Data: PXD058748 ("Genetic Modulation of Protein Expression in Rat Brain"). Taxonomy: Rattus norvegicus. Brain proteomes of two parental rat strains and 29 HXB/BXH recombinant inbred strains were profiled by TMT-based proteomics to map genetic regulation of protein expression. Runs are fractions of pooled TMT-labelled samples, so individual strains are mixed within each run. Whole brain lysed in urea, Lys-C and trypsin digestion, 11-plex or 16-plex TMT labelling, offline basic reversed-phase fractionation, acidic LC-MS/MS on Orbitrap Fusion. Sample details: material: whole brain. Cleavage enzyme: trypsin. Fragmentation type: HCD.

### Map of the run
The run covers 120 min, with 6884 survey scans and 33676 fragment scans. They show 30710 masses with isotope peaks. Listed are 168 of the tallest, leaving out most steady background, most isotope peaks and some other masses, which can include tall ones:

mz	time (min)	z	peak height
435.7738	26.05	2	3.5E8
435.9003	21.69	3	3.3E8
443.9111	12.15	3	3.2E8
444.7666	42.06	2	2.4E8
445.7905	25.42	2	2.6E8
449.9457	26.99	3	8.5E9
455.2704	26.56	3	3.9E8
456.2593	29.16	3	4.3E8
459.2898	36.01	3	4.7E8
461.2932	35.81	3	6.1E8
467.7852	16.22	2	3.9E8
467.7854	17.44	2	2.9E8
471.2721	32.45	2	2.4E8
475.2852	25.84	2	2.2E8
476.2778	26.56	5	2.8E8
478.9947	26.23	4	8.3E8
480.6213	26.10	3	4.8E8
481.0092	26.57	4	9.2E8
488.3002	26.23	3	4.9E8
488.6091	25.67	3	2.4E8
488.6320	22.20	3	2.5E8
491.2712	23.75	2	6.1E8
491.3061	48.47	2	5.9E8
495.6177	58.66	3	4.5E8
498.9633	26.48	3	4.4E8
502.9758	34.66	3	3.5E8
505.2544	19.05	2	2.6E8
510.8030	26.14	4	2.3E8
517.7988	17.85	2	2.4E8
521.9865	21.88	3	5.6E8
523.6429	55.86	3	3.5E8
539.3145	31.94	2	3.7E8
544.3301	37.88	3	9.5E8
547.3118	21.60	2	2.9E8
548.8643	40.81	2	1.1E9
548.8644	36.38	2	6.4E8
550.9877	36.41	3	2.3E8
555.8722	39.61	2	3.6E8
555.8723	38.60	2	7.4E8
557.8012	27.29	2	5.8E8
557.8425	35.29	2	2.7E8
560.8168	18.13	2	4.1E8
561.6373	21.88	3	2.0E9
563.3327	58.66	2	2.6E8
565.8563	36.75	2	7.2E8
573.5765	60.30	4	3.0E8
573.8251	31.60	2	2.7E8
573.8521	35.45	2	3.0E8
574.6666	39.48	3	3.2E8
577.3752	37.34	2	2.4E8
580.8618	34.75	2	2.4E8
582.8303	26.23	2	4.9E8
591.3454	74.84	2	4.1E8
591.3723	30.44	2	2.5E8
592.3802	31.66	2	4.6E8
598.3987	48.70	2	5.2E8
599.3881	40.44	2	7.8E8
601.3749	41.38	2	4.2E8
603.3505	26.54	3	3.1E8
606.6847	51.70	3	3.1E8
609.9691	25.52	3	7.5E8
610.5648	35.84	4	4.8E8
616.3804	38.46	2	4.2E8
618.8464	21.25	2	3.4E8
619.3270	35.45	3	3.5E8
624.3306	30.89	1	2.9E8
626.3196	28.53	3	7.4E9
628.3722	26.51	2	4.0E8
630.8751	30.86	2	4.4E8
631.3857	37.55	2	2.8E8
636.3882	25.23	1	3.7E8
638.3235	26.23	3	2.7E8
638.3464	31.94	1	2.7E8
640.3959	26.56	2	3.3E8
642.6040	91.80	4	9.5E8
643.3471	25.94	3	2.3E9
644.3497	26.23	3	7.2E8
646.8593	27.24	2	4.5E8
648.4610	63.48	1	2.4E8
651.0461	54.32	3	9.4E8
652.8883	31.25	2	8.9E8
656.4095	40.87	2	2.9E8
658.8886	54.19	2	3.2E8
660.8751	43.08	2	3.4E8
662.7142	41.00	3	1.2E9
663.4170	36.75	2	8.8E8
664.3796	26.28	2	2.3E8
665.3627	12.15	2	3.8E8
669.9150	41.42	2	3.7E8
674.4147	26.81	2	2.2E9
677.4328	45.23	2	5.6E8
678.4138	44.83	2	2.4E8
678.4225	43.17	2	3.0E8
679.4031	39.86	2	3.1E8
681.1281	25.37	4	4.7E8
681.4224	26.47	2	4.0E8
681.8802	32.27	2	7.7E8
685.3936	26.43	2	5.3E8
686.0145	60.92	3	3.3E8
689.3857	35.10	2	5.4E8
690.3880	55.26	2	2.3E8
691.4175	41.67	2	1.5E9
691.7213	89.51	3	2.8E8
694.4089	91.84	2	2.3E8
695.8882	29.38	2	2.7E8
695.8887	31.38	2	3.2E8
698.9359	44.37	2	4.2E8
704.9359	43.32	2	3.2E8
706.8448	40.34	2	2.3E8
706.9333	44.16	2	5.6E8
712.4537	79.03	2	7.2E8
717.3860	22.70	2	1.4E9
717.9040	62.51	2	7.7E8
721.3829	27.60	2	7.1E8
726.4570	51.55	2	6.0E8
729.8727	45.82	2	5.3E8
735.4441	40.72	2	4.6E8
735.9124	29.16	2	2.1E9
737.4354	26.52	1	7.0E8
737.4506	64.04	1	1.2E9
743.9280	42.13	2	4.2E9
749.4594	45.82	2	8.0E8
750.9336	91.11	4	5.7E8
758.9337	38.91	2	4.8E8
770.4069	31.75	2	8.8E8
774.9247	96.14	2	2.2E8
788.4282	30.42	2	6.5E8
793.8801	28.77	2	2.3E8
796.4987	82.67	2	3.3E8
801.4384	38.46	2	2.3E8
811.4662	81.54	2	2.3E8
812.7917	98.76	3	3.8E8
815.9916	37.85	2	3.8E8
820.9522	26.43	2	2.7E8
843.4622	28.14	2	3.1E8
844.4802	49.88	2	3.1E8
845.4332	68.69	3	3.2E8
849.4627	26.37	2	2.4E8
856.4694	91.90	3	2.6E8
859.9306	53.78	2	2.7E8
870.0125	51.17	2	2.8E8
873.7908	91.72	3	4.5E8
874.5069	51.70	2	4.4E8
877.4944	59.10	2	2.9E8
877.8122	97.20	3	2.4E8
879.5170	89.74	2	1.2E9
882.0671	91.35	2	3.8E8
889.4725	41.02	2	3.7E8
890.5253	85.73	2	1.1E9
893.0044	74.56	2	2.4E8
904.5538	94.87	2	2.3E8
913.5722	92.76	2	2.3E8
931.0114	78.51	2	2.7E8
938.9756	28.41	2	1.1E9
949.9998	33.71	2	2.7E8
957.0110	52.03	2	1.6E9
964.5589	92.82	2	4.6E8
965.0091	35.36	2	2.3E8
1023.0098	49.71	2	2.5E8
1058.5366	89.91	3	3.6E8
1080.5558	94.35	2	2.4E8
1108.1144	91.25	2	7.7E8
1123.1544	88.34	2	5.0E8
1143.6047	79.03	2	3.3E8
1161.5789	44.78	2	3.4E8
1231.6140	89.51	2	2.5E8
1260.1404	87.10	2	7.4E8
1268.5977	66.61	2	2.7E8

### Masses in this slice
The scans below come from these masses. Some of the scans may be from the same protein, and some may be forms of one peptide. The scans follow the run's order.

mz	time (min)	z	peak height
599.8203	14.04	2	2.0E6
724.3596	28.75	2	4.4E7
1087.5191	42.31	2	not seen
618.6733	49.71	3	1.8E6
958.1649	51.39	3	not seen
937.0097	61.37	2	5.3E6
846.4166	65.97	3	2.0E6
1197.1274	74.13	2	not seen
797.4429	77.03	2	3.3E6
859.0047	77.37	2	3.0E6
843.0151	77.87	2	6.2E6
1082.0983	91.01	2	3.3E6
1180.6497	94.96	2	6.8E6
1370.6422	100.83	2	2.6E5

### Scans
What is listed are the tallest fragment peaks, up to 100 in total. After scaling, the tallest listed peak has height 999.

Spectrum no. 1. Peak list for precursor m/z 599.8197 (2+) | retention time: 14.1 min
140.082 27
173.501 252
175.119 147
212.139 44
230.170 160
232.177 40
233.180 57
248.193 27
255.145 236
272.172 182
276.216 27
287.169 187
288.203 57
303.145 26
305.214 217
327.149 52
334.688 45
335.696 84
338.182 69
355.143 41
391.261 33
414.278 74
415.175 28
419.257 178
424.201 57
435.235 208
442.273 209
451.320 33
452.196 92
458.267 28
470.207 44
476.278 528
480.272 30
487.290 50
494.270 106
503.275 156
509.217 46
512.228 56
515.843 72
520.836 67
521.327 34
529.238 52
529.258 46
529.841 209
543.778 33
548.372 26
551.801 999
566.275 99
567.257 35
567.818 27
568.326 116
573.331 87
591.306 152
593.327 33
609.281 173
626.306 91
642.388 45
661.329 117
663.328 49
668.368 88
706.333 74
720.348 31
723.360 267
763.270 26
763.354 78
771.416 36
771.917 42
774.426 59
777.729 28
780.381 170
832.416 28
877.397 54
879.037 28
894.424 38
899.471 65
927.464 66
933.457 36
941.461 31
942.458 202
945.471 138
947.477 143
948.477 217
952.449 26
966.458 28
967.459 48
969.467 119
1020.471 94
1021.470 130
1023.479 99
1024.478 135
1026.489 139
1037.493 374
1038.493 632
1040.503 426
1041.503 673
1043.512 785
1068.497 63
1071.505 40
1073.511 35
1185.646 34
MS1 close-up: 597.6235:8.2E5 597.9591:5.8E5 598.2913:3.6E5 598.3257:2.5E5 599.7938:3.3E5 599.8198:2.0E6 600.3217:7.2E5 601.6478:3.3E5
Likeliest peptide: [TMTpro]-NGPPPC[Carbamidomethyl]PR
Certainty: 99%
Peak assignments: 476.278 -> b2; 723.360 -> y6; 255.145 -> y2-NH3; 305.214 -> cleaved tag; 272.172 -> y2; 419.257 -> b1; 609.281 -> y5-NH3; 780.381 -> y7; 591.306 -> p-NH3++; 175.119 -> y1; 452.196 -> int. PPPC[Carbamidomethyl]; 626.306 -> y5; 573.331 -> b3; 763.354 -> y7-NH3; 706.333 -> y6-NH3; 927.464 -> b6; 899.471 -> a6; 512.228 -> y4-NH3; 529.258 -> y4; 355.143 -> int. PPC[Carbamidomethyl]; 391.261 -> a1; 415.175 -> y3-NH3; 458.267 -> b2-H2O

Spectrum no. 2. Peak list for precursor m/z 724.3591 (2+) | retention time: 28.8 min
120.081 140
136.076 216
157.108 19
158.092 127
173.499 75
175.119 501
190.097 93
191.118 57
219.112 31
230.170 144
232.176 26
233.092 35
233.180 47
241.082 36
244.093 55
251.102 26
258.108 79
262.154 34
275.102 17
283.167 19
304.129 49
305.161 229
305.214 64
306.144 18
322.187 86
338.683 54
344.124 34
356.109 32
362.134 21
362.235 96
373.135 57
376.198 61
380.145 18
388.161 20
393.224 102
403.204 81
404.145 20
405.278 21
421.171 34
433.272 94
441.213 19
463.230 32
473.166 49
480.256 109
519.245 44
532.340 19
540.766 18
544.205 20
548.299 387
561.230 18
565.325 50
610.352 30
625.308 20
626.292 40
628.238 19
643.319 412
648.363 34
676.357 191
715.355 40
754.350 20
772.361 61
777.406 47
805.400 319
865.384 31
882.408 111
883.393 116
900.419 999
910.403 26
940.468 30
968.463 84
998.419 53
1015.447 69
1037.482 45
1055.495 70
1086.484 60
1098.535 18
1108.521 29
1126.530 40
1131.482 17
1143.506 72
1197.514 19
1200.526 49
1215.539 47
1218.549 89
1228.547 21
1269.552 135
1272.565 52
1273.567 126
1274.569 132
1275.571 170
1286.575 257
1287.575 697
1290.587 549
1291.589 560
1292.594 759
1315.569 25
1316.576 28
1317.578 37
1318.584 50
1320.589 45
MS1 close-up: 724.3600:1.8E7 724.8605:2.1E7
Likeliest peptide: [TMTpro]-GADQEYSAFR
Certainty: 99%
Peak assignments: 900.419 -> y7; 175.119 -> y1; 643.319 -> y5; 548.299 -> b3; 805.400 -> b5; 305.161 -> y2-NH3; 136.076 -> imm(Y); 676.357 -> b4; 120.081 -> imm(F); 158.092 -> y1-NH3; 883.393 -> y7-NH3; 882.408 -> y7-H2O; 480.256 -> y4; 393.224 -> y3; 362.235 -> b1; 433.272 -> b2; 322.187 -> y2; 968.463 -> b6; 258.108 -> int. QE; 1055.495 -> b7; 1015.447 -> y8; 305.214 -> cleaved tag; 376.198 -> y3-NH3; 772.361 -> y6; 1086.484 -> y9; 373.135 -> int. DQE; 191.118 -> int. AF-CO; 244.093 -> int. DQ; 998.419 -> y8-NH3; 777.406 -> a5; 1037.482 -> b7-H2O; 715.355 -> p-H2O++; 1126.530 -> b8; 626.292 -> y5-NH3; 233.092 -> int. YS-H2O; 421.171 -> int. QEY; 648.363 -> a4; 463.230 -> y4-NH3; 219.112 -> int. AF; 940.468 -> a6; 1108.521 -> b8-H2O; 251.102 -> int. YS; 362.134 -> int. EYS-H2O; 405.278 -> a2; 754.350 -> y6-H2O; 625.308 -> y5-H2O; 157.108 -> y1-H2O; 380.145 -> int. EYS; 306.144 -> int. SAF; 1098.535 -> a8

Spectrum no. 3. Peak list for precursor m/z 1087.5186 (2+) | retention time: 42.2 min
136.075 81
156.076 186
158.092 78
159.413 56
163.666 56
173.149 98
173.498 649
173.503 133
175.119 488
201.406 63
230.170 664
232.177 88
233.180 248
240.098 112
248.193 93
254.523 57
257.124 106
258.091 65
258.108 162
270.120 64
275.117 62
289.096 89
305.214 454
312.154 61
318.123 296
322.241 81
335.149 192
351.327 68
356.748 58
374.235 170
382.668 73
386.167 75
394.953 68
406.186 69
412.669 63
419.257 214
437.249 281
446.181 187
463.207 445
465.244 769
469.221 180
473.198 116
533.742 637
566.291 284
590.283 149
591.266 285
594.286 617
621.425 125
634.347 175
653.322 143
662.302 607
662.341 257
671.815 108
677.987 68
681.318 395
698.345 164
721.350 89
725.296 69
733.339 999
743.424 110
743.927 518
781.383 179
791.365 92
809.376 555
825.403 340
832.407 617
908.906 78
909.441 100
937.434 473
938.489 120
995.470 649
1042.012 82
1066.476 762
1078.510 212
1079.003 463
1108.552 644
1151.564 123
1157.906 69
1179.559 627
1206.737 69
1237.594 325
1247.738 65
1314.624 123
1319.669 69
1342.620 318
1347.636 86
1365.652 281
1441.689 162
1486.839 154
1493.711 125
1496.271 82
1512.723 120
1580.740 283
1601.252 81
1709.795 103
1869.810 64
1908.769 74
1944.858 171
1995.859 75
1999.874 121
Likeliest peptide: [TMTpro]-C[Carbamidomethyl]ESQQELYVAAQGAC[Carbamidomethyl]R
Certainty: 99%
Peak assignments: 733.339 -> y7; 465.244 -> b1; 1066.476 -> b6; 995.470 -> y9; 1108.552 -> y10; 1179.559 -> b7; 832.407 -> y8; 594.286 -> b2; 662.302 -> y6; 809.376 -> b4; 175.119 -> y1; 937.434 -> b5; 1079.003 -> p-NH3++; 305.214 -> cleaved tag; 463.207 -> y4; 681.318 -> b3; 1237.594 -> y11; 1342.620 -> b8; 318.123 -> y2-NH3; 591.266 -> y5; 566.291 -> a2; 1580.740 -> y14; 437.249 -> a1; 1365.652 -> y12; 1078.510 -> p-H2O++; 335.149 -> y2; 446.181 -> y4-NH3; 781.383 -> a4; 1441.689 -> b9; 258.108 -> int. QE; 653.322 -> a3; 1493.711 -> y13; 1151.564 -> a7; 1314.624 -> a8; 1512.723 -> b10; 473.198 -> int. ESQQ; 240.098 -> int. QE-H2O; 257.124 -> int. QQ; 1709.795 -> y15; 909.441 -> a5; 791.365 -> b4-H2O; 289.096 -> int. GAC[Carbamidomethyl]; 1347.636 -> y12-H2O; 136.075 -> imm(Y); 158.092 -> y1-NH3; 386.167 -> int. QQE; 406.186 -> y3

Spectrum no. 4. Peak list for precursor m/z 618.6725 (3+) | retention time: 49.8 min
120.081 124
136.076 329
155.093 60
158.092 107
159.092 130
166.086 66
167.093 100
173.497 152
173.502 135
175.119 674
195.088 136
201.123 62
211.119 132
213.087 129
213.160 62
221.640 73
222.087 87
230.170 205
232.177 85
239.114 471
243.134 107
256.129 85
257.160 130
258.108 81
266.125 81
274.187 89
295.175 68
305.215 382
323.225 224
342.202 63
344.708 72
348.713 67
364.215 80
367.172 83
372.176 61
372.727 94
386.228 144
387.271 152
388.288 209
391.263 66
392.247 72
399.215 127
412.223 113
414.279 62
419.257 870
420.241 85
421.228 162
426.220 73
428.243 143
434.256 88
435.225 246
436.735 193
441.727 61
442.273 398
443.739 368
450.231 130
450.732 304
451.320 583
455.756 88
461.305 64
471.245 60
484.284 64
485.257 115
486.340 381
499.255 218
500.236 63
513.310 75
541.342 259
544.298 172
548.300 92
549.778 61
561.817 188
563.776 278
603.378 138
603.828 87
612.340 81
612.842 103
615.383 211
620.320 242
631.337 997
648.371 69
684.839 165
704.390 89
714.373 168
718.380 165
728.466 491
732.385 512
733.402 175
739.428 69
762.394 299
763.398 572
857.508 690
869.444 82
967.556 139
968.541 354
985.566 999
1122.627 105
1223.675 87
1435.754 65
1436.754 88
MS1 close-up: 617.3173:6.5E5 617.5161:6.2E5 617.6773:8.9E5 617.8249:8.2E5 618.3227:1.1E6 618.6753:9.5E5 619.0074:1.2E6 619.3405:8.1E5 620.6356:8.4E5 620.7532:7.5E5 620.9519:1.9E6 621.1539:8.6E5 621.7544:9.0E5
Likeliest peptide: [TMTpro]-NPDTHQELEVLVR
Certainty: 99%
Peak assignments: 985.566 -> y8; 631.337 -> b3; 419.257 -> b1; 857.508 -> y7; 175.119 -> y1; 732.385 -> b4; 728.466 -> y6; 239.114 -> int. TH; 305.215 -> cleaved tag; 486.340 -> y4; 968.541 -> y8-NH3; 563.776 -> b7++; 435.225 -> b5++; 620.320 -> b8++; 499.255 -> b6++; 615.383 -> y5; 561.817 -> y9++; 714.373 -> b4-H2O; 684.839 -> b9++; 718.380 -> y12++; 387.271 -> y3; 967.556 -> y8-H2O; 211.119 -> int. TH-CO; 257.160 -> y2-NH3; 213.087 -> int. PD; 158.092 -> y1-NH3; 243.134 -> int. EL; 1122.627 -> y9; 612.842 -> y10++ isotope; 704.390 -> a4; 274.187 -> y2; 1436.754 -> y12 isotope; 603.828 -> y10-NH3++; 1223.675 -> y10; 367.172 -> int. THQ; 869.444 -> b5; 266.125 -> int. HQ; 258.108 -> int. QE; 612.340 -> y10++; 426.220 -> b5-H2O++; 391.263 -> a1; 1435.754 -> y12; 484.284 -> y8-H2O++; 342.202 -> int. LEV; 500.236 -> int. QELE; 213.160 -> int. VL; 372.176 -> int. ELE; 471.245 -> int. ELEV

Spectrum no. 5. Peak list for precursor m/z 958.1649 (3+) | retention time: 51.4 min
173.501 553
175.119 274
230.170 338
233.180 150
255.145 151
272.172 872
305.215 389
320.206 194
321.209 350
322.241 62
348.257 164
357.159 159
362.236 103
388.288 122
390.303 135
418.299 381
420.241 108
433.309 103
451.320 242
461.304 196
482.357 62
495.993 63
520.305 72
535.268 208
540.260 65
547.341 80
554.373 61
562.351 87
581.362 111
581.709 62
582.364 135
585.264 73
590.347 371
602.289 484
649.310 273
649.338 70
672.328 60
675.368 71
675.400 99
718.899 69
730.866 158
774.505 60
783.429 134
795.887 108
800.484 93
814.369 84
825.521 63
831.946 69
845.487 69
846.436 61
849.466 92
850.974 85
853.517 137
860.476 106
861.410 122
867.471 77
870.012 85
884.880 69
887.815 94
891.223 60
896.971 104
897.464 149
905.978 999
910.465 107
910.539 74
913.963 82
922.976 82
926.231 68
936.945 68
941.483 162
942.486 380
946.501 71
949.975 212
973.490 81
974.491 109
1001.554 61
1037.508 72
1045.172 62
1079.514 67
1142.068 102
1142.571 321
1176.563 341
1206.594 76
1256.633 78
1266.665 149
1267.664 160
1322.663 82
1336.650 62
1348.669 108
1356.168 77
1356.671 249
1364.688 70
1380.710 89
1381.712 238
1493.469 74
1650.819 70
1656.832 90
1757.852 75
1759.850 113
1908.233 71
Likeliest peptide: [TMTpro]-GVEPISLGPEEQRPPPAPDNSEPR
Certainty: 98%
Peak assignments: 272.172 -> y2; 602.289 -> y5; 305.215 -> cleaved tag; 590.347 -> b3; 1176.563 -> y11; 175.119 -> y1; 461.304 -> b2; 730.866 -> y13++; 255.145 -> y2-NH3; 362.236 -> b1; 433.309 -> a2; 1142.068 -> y21++; 800.484 -> b5; 562.351 -> a3; 814.369 -> y7; 1206.594 -> y22++; 585.264 -> y5-NH3; 936.945 -> y17++; 1079.514 -> y10; 540.260 -> y10++

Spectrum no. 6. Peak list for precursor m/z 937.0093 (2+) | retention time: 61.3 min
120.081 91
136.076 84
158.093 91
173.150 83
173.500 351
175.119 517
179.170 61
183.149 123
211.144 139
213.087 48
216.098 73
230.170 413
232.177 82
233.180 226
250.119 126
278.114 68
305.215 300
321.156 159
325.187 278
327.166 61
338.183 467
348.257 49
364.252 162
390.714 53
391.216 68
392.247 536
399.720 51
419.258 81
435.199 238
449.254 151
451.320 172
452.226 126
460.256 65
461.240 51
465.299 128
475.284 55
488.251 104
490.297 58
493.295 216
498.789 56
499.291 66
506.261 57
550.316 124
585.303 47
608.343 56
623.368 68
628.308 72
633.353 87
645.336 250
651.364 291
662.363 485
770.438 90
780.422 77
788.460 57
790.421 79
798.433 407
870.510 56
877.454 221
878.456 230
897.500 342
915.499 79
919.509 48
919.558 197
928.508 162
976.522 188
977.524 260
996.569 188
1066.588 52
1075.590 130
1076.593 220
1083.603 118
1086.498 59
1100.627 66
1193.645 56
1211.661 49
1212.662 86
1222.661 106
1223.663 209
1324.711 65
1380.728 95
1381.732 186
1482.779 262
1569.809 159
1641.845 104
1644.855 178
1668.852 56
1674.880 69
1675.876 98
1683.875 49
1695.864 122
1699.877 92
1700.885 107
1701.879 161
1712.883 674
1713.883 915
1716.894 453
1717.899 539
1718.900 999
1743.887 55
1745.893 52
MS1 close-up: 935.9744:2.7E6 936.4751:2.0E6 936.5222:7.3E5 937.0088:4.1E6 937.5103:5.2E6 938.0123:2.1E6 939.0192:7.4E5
Likeliest peptide: [TMTpro]-STGTFVVSQPLNYR
Certainty: 99%
Peak assignments: 392.247 -> b1; 175.119 -> y1; 662.363 -> y5; 338.183 -> y2; 798.433 -> b5; 897.500 -> b6; 305.215 -> cleaved tag; 651.364 -> b4; 325.187 -> int. PLN; 645.336 -> y5-NH3; 435.199 -> y3-NH3; 878.456 -> y7 isotope; 877.454 -> y7; 493.295 -> b2; 996.569 -> b7; 976.522 -> y8; 364.252 -> a1; 321.156 -> y2-NH3; 1075.590 -> y9; 465.299 -> a2; 452.226 -> y3; 550.316 -> b3; 1083.603 -> b8; 1222.661 -> y10; 488.251 -> int. PLNY; 1380.728 -> y12; 120.081 -> imm(F); 158.093 -> y1-NH3; 770.438 -> a5; 633.353 -> b4-H2O; 136.076 -> imm(Y); 790.421 -> y6; 780.422 -> b5-H2O; 623.368 -> a4; 1193.645 -> b9-H2O; 475.284 -> b2-H2O; 1211.661 -> b9

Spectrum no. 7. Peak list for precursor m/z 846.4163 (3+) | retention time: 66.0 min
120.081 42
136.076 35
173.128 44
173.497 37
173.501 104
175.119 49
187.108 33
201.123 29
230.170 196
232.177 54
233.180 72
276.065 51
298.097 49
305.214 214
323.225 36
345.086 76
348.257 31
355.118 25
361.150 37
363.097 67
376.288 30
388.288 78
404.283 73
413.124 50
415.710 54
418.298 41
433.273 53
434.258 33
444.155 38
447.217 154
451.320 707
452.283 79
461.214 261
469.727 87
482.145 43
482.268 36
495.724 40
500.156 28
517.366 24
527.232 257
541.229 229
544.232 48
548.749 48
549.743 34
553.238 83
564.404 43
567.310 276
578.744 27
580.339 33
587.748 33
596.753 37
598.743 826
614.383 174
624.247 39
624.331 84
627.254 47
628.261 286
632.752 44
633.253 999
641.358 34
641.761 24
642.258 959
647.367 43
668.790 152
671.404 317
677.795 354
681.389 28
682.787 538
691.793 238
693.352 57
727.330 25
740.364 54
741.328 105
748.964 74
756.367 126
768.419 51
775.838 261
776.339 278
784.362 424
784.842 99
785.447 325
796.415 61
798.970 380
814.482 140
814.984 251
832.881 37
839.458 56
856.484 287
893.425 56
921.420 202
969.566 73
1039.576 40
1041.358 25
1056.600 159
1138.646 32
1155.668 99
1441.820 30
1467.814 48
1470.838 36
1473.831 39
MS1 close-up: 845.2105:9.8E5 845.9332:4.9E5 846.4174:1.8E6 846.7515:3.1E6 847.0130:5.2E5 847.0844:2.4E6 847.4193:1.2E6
Likeliest peptide: [TMTpro]-FDGC[Carbamidomethyl]HC[Carbamidomethyl]DSVVSLANGYK[TMTpro]
Certainty: 99%
Peak assignments: 633.253 -> b8-H2O++; 642.258 -> b8++; 598.743 -> b7++; 451.320 -> y1; 682.787 -> b9-H2O++; 784.362 -> b4; 785.447 -> y4; 671.404 -> y3; 856.484 -> y5; 776.339 -> b11-H2O++ isotope; 567.310 -> b2; 775.838 -> b11-H2O++; 461.214 -> b5++; 691.793 -> b9++; 541.229 -> b6++; 305.214 -> cleaved tag; 921.420 -> b5; 614.383 -> y2; 1056.600 -> y7; 756.367 -> a4; 741.328 -> b10++; 1155.668 -> y8; 784.842 -> b11++; 624.331 -> b3; 452.283 -> b1; 345.086 -> int. C[Carbamidomethyl]DS-H2O; 969.566 -> y6; 363.097 -> int. C[Carbamidomethyl]DS; 839.458 -> y5-NH3; 893.425 -> a5; 768.419 -> y4-NH3; 276.065 -> int. C[Carbamidomethyl]D; 413.124 -> int. HC[Carbamidomethyl]D; 298.097 -> int. C[Carbamidomethyl]H; 173.128 -> int. SL-CO; 120.081 -> imm(F); 1039.576 -> y7-NH3; 136.076 -> imm(Y); 187.108 -> int. SV; 1138.646 -> y8-NH3; 201.123 -> int. SL; 500.156 -> int. HC[Carbamidomethyl]DS; 355.118 -> int. GC[Carbamidomethyl]H

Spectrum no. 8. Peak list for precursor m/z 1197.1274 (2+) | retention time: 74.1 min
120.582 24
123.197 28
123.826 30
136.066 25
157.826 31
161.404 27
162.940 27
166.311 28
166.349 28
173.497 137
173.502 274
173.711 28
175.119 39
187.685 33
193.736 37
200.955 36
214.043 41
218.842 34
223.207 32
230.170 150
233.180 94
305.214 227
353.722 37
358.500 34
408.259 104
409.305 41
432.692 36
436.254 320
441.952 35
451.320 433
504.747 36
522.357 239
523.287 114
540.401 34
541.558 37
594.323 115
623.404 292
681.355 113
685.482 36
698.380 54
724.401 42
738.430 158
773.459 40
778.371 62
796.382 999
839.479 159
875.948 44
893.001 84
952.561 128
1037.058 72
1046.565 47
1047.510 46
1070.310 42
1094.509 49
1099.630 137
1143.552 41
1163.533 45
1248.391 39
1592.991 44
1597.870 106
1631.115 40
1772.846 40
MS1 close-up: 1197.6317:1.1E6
Likeliest peptide: [TMTpro]-MSASDPNSSIFLTDTAK[TMTpro]
Certainty: 99%
Peak assignments: 796.382 -> b5; 451.320 -> y1; 436.254 -> b1; 623.404 -> y3; 522.357 -> y2; 305.214 -> cleaved tag; 839.479 -> y5; 738.430 -> y4; 1099.630 -> y7; 952.561 -> y6; 594.323 -> b3; 523.287 -> b2; 681.355 -> b4; 1597.870 -> y12; 408.259 -> a1; 778.371 -> b5-H2O; 1094.509 -> b8; 1163.533 -> b9-H2O

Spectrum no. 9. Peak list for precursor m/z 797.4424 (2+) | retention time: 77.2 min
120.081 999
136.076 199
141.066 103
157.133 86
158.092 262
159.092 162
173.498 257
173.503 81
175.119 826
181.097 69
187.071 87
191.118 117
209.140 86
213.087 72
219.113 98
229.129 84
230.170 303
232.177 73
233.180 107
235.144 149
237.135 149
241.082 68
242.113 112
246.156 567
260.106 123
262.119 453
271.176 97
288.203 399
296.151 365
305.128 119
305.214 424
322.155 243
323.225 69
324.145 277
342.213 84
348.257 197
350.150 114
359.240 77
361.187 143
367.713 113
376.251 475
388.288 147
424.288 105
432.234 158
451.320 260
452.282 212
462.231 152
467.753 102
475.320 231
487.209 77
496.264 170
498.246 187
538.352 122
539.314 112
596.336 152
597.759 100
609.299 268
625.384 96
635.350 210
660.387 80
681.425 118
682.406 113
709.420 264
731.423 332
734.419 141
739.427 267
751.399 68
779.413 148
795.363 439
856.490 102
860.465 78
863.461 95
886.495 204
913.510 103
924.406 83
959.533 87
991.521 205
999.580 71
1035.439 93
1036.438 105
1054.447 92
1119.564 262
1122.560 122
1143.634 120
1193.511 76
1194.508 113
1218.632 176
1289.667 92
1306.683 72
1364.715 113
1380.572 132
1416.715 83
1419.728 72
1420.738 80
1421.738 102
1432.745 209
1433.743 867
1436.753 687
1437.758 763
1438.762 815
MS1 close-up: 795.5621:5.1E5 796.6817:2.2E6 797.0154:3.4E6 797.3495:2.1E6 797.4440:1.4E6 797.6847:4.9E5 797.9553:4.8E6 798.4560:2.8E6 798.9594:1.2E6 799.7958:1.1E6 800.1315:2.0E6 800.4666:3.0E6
Likeliest peptide: [TMTpro]-AVC[Carbamidomethyl]VEAGMIALR
Certainty: 99%
Peak assignments: 175.119 -> y1; 376.251 -> b1; 305.214 -> cleaved tag; 288.203 -> y2; 731.423 -> y7; 1119.564 -> y10; 158.092 -> y1-NH3; 475.320 -> b2; 635.350 -> b3; 991.521 -> b7; 348.257 -> a1; 1218.632 -> y11; 734.419 -> b4; 260.106 -> int. AGM; 1122.560 -> b8; 271.176 -> y2-NH3; 863.461 -> b5; 959.533 -> y9; 342.213 -> y3-NH3; 660.387 -> y6; 860.465 -> y8; 359.240 -> y3; 1306.683 -> b10

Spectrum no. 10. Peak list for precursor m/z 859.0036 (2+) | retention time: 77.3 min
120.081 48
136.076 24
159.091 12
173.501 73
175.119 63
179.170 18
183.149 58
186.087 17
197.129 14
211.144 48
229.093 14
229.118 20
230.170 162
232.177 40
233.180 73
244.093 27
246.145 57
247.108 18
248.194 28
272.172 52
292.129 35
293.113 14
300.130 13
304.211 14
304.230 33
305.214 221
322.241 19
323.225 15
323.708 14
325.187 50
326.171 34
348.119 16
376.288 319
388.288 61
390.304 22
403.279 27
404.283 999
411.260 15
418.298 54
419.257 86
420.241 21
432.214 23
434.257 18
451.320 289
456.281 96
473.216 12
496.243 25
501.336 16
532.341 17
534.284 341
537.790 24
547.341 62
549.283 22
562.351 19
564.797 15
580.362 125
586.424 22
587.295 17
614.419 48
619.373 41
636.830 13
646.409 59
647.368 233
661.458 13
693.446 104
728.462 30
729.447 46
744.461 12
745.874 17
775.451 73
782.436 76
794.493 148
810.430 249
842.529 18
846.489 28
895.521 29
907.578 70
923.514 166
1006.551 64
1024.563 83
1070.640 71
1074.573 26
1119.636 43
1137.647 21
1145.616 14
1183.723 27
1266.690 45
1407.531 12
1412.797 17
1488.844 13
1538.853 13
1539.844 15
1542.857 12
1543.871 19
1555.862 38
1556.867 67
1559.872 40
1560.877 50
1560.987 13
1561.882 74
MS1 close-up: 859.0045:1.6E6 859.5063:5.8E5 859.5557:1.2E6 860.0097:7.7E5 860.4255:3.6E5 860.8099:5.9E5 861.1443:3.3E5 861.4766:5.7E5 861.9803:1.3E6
Likeliest peptide: [TMTpro]-NDLYLTLEK[TMTpro]
Certainty: 99%
Peak assignments: 534.284 -> b2; 451.320 -> y1; 810.430 -> b4; 647.368 -> b3; 305.214 -> cleaved tag; 923.514 -> b5; 794.493 -> y4; 580.362 -> y2; 693.446 -> y3; 419.257 -> b1; 1024.563 -> b6; 782.436 -> a4; 1070.640 -> y6; 907.578 -> y5; 1006.551 -> b6-H2O; 1266.690 -> b8; 1119.636 -> b7-H2O; 619.373 -> a3; 895.521 -> a5; 1183.723 -> y7; 136.076 -> imm(Y); 1137.647 -> b7; 562.351 -> y2-H2O

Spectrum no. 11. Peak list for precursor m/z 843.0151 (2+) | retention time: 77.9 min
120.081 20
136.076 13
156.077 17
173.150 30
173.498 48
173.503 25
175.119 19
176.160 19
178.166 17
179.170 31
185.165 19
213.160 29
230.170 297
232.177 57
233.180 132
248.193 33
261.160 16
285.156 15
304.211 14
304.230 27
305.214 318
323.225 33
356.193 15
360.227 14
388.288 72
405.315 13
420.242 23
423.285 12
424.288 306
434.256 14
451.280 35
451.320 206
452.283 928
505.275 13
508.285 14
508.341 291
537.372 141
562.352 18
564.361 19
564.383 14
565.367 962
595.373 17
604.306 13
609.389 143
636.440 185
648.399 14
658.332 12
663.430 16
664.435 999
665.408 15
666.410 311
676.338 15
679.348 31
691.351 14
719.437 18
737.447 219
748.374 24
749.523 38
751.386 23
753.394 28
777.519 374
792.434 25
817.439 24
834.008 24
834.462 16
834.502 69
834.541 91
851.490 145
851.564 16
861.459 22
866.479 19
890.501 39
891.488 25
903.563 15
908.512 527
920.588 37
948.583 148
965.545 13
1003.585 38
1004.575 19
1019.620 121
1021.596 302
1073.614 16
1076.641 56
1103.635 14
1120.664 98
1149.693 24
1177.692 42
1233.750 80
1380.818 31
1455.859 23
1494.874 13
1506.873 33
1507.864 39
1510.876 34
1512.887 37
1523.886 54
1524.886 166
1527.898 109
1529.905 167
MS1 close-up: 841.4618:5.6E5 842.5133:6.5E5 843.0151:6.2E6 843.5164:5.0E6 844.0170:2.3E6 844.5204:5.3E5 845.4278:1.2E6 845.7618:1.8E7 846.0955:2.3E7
Likeliest peptide: [TMTpro]-FLVIGNAGTGK[TMTpro]
Certainty: 99%
Peak assignments: 664.435 -> b3; 565.367 -> b2; 452.283 -> b1; 908.512 -> y7; 777.519 -> b4; 305.214 -> cleaved tag; 666.410 -> y4; 424.288 -> a1; 1021.596 -> y8; 508.341 -> y2; 737.447 -> y5; 451.320 -> y1; 636.440 -> a3; 948.583 -> b6; 851.490 -> y6; 609.389 -> y3; 537.372 -> a2; 1019.620 -> b7; 1120.664 -> y9; 834.541 -> b5; 1233.750 -> y10; 834.502 -> p-NH3++; 1076.641 -> b8; 1177.692 -> b9; 890.501 -> y7-H2O; 1003.585 -> y8-H2O; 749.523 -> a4; 920.588 -> a6; 213.160 -> int. LV; 891.488 -> y7-NH3; 834.008 -> p-H2O++; 1149.693 -> a9; 120.081 -> imm(F); 1004.575 -> y8-NH3; 185.165 -> int. LV-CO; 719.437 -> y5-H2O; 834.462 -> y6-NH3; 356.193 -> int. IGNA; 285.156 -> int. IGN; 648.399 -> y4-H2O; 1103.635 -> y9-NH3

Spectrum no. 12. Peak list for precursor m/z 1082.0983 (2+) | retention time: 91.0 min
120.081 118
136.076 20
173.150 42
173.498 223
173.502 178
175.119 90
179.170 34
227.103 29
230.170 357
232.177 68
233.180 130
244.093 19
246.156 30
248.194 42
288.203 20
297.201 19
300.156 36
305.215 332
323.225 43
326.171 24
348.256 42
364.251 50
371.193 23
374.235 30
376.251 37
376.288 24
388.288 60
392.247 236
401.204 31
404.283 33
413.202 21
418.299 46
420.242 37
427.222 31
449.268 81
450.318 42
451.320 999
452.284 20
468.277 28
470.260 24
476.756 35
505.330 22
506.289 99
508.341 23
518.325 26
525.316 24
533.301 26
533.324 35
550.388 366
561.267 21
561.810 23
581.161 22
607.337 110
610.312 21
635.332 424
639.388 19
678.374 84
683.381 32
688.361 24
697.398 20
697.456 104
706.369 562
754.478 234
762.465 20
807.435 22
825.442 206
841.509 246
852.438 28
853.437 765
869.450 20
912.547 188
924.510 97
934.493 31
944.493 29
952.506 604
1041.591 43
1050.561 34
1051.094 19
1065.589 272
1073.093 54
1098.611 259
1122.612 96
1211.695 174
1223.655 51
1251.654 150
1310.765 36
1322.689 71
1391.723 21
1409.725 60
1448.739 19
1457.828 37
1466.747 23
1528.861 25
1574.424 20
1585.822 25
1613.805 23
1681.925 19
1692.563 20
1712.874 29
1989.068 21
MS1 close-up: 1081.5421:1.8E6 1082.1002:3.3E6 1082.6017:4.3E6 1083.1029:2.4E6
Likeliest peptide: [TMTpro]-SGGEAFVLGEASGFVK[TMTpro]
Certainty: 99%
Peak assignments: 451.320 -> y1; 853.437 -> b6; 952.506 -> b7; 706.369 -> b5; 635.332 -> b4; 550.388 -> y2; 305.215 -> cleaved tag; 1065.589 -> b8; 1098.611 -> y8; 841.509 -> y5; 392.247 -> b1; 754.478 -> y4; 825.442 -> a6; 912.547 -> y6; 1211.695 -> y9; 1251.654 -> b10; 120.081 -> imm(F); 607.337 -> a4; 697.456 -> y3; 506.289 -> b3; 924.510 -> a7; 1122.612 -> b9; 678.374 -> a5; 449.268 -> b2; 1322.689 -> b11; 1409.725 -> b12; 1073.093 -> p-H2O++; 1223.655 -> a10; 364.251 -> a1; 1041.591 -> y7; 1457.828 -> y11; 1310.765 -> y10; 300.156 -> int. LGE; 934.493 -> b7-H2O; 1712.874 -> b15; 1585.822 -> a14; 1528.861 -> y12; 688.361 -> b5-H2O; 1613.805 -> b14; 371.193 -> int. LGEA; 1466.747 -> b13; 1391.723 -> b12-H2O; 244.093 -> int. GGE; 1448.739 -> b13-H2O

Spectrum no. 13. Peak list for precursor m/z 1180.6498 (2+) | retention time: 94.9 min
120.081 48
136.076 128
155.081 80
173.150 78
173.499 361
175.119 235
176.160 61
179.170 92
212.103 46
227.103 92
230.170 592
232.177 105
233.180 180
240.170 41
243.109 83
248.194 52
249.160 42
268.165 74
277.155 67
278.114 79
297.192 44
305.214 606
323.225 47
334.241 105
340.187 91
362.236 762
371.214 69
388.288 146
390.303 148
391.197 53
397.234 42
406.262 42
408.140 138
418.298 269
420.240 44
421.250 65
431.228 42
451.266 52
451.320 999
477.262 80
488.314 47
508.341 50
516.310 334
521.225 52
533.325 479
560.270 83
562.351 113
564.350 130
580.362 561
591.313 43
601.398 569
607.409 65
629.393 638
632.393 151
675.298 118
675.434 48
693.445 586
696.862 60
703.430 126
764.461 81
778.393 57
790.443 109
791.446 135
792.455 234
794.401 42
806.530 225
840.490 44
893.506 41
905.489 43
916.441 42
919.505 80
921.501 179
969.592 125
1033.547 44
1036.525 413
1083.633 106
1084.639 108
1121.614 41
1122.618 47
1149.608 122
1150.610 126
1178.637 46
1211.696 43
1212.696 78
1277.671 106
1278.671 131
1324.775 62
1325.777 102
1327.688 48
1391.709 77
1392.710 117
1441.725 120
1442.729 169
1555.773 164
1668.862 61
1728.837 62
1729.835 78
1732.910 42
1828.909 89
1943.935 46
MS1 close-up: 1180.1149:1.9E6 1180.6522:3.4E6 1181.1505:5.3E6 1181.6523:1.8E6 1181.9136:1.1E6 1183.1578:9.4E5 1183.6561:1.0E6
Likeliest peptide: [TMTpro]-GPGIYEDLQNYILEK[TMTpro]
Certainty: 99%
Peak assignments: 451.320 -> y1; 362.236 -> b1; 629.393 -> b4; 305.214 -> cleaved tag; 693.445 -> y3; 601.398 -> a4; 580.362 -> y2; 1036.525 -> b7; 516.310 -> b3; 792.455 -> b5; 806.530 -> y4; 921.501 -> b6; 408.140 -> int. YED; 1278.671 -> b9 isotope; 136.076 -> imm(Y); 1150.610 -> b8 isotope; 969.592 -> y5; 1149.608 -> b8; 675.298 -> int. PGIYED; 1392.710 -> b10 isotope; 562.351 -> y2-H2O; 1084.639 -> y6 isotope; 1083.633 -> y6; 1277.671 -> b9; 334.241 -> a1; 560.270 -> int. PGIYE; 243.109 -> int. QN; 764.461 -> a5; 155.081 -> int. PG; 278.114 -> int. NY; 1391.709 -> b10; 268.165 -> int. PGI; 277.155 -> int. IY; 1324.775 -> y8; 391.197 -> int. NYI; 521.225 -> int. IYED; 675.434 -> y3-H2O; 488.314 -> a3; 1122.618 -> a8 isotope; 1211.696 -> y7; 431.228 -> int. PGIY; 249.160 -> int. IY-CO; 1121.614 -> a8; 893.506 -> a6
Probable co-eluting peptide: [TMTpro]-LDVATDNFFQNPELYIR (2+), giving 175.119 -> y1; 451.266 -> y3; 533.325 -> b2; 564.350 -> y4; 632.393 -> b3; 703.430 -> b4; 790.443 -> y6; 919.505 -> b6; 1033.547 -> b7; 1327.688 -> b9

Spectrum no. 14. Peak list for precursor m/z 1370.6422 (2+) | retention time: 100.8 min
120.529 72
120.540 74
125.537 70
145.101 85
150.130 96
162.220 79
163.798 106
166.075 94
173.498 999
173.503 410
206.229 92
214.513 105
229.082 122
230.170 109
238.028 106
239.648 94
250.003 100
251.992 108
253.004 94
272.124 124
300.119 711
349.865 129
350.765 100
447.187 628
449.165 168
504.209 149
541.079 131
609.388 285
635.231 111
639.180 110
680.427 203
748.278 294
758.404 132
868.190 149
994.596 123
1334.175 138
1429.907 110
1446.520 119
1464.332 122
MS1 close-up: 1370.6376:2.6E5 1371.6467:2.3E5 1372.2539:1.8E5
Likeliest peptide: [Acetyl]-ADAFGDELFSVFEDDSTTAAGTK[TMTpro]
Certainty: 90%
Peak assignments: 300.119 -> b3; 447.187 -> b4; 748.278 -> b7; 609.388 -> y3; 680.427 -> y4; 449.165 -> int. FGDE; 504.209 -> b5; 272.124 -> a3; 229.082 -> b2

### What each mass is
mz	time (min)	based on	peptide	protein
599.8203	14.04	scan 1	[TMTpro]-NGPPPC[Carbamidomethyl]PR	Hcfc1
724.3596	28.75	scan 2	[TMTpro]-GADQEYSAFR	Gria2
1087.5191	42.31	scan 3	[TMTpro]-C[Carbamidomethyl]ESQQELYVAAQGAC[Carbamidomethyl]R	Agrn
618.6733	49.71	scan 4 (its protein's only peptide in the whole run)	[TMTpro]-NPDTHQELEVLVR	Vps13d (rests on one peptide)
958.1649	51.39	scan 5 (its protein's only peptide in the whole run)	[TMTpro]-GVEPISLGPEEQRPPPAPDNSEPR	Kmt2d (rests on one peptide)
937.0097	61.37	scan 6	[TMTpro]-STGTFVVSQPLNYR	Aldh9a1
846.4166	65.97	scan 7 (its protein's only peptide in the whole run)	[TMTpro]-FDGC[Carbamidomethyl]HC[Carbamidomethyl]DSVVSLANGYK[TMTpro]	Gla (rests on one peptide)
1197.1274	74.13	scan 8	[TMTpro]-MSASDPNSSIFLTDTAK[TMTpro]	Wars1
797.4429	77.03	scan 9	[TMTpro]-AVC[Carbamidomethyl]VEAGMIALR	Psmc3
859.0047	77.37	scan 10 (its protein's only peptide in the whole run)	[TMTpro]-NDLYLTLEK[TMTpro]	Dock3 (rests on one peptide)
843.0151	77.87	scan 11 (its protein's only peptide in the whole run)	[TMTpro]-FLVIGNAGTGK[TMTpro]	Rab4a (rests on one peptide)
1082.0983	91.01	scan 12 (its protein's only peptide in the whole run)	[TMTpro]-SGGEAFVLGEASGFVK[TMTpro]	Snx18 (rests on one peptide)
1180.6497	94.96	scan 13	[TMTpro]-GPGIYEDLQNYILEK[TMTpro]	Tmx4
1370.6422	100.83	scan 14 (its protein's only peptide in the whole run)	[Acetyl]-ADAFGDELFSVFEDDSTTAAGTK[TMTpro]	Mtrex (rests on one peptide)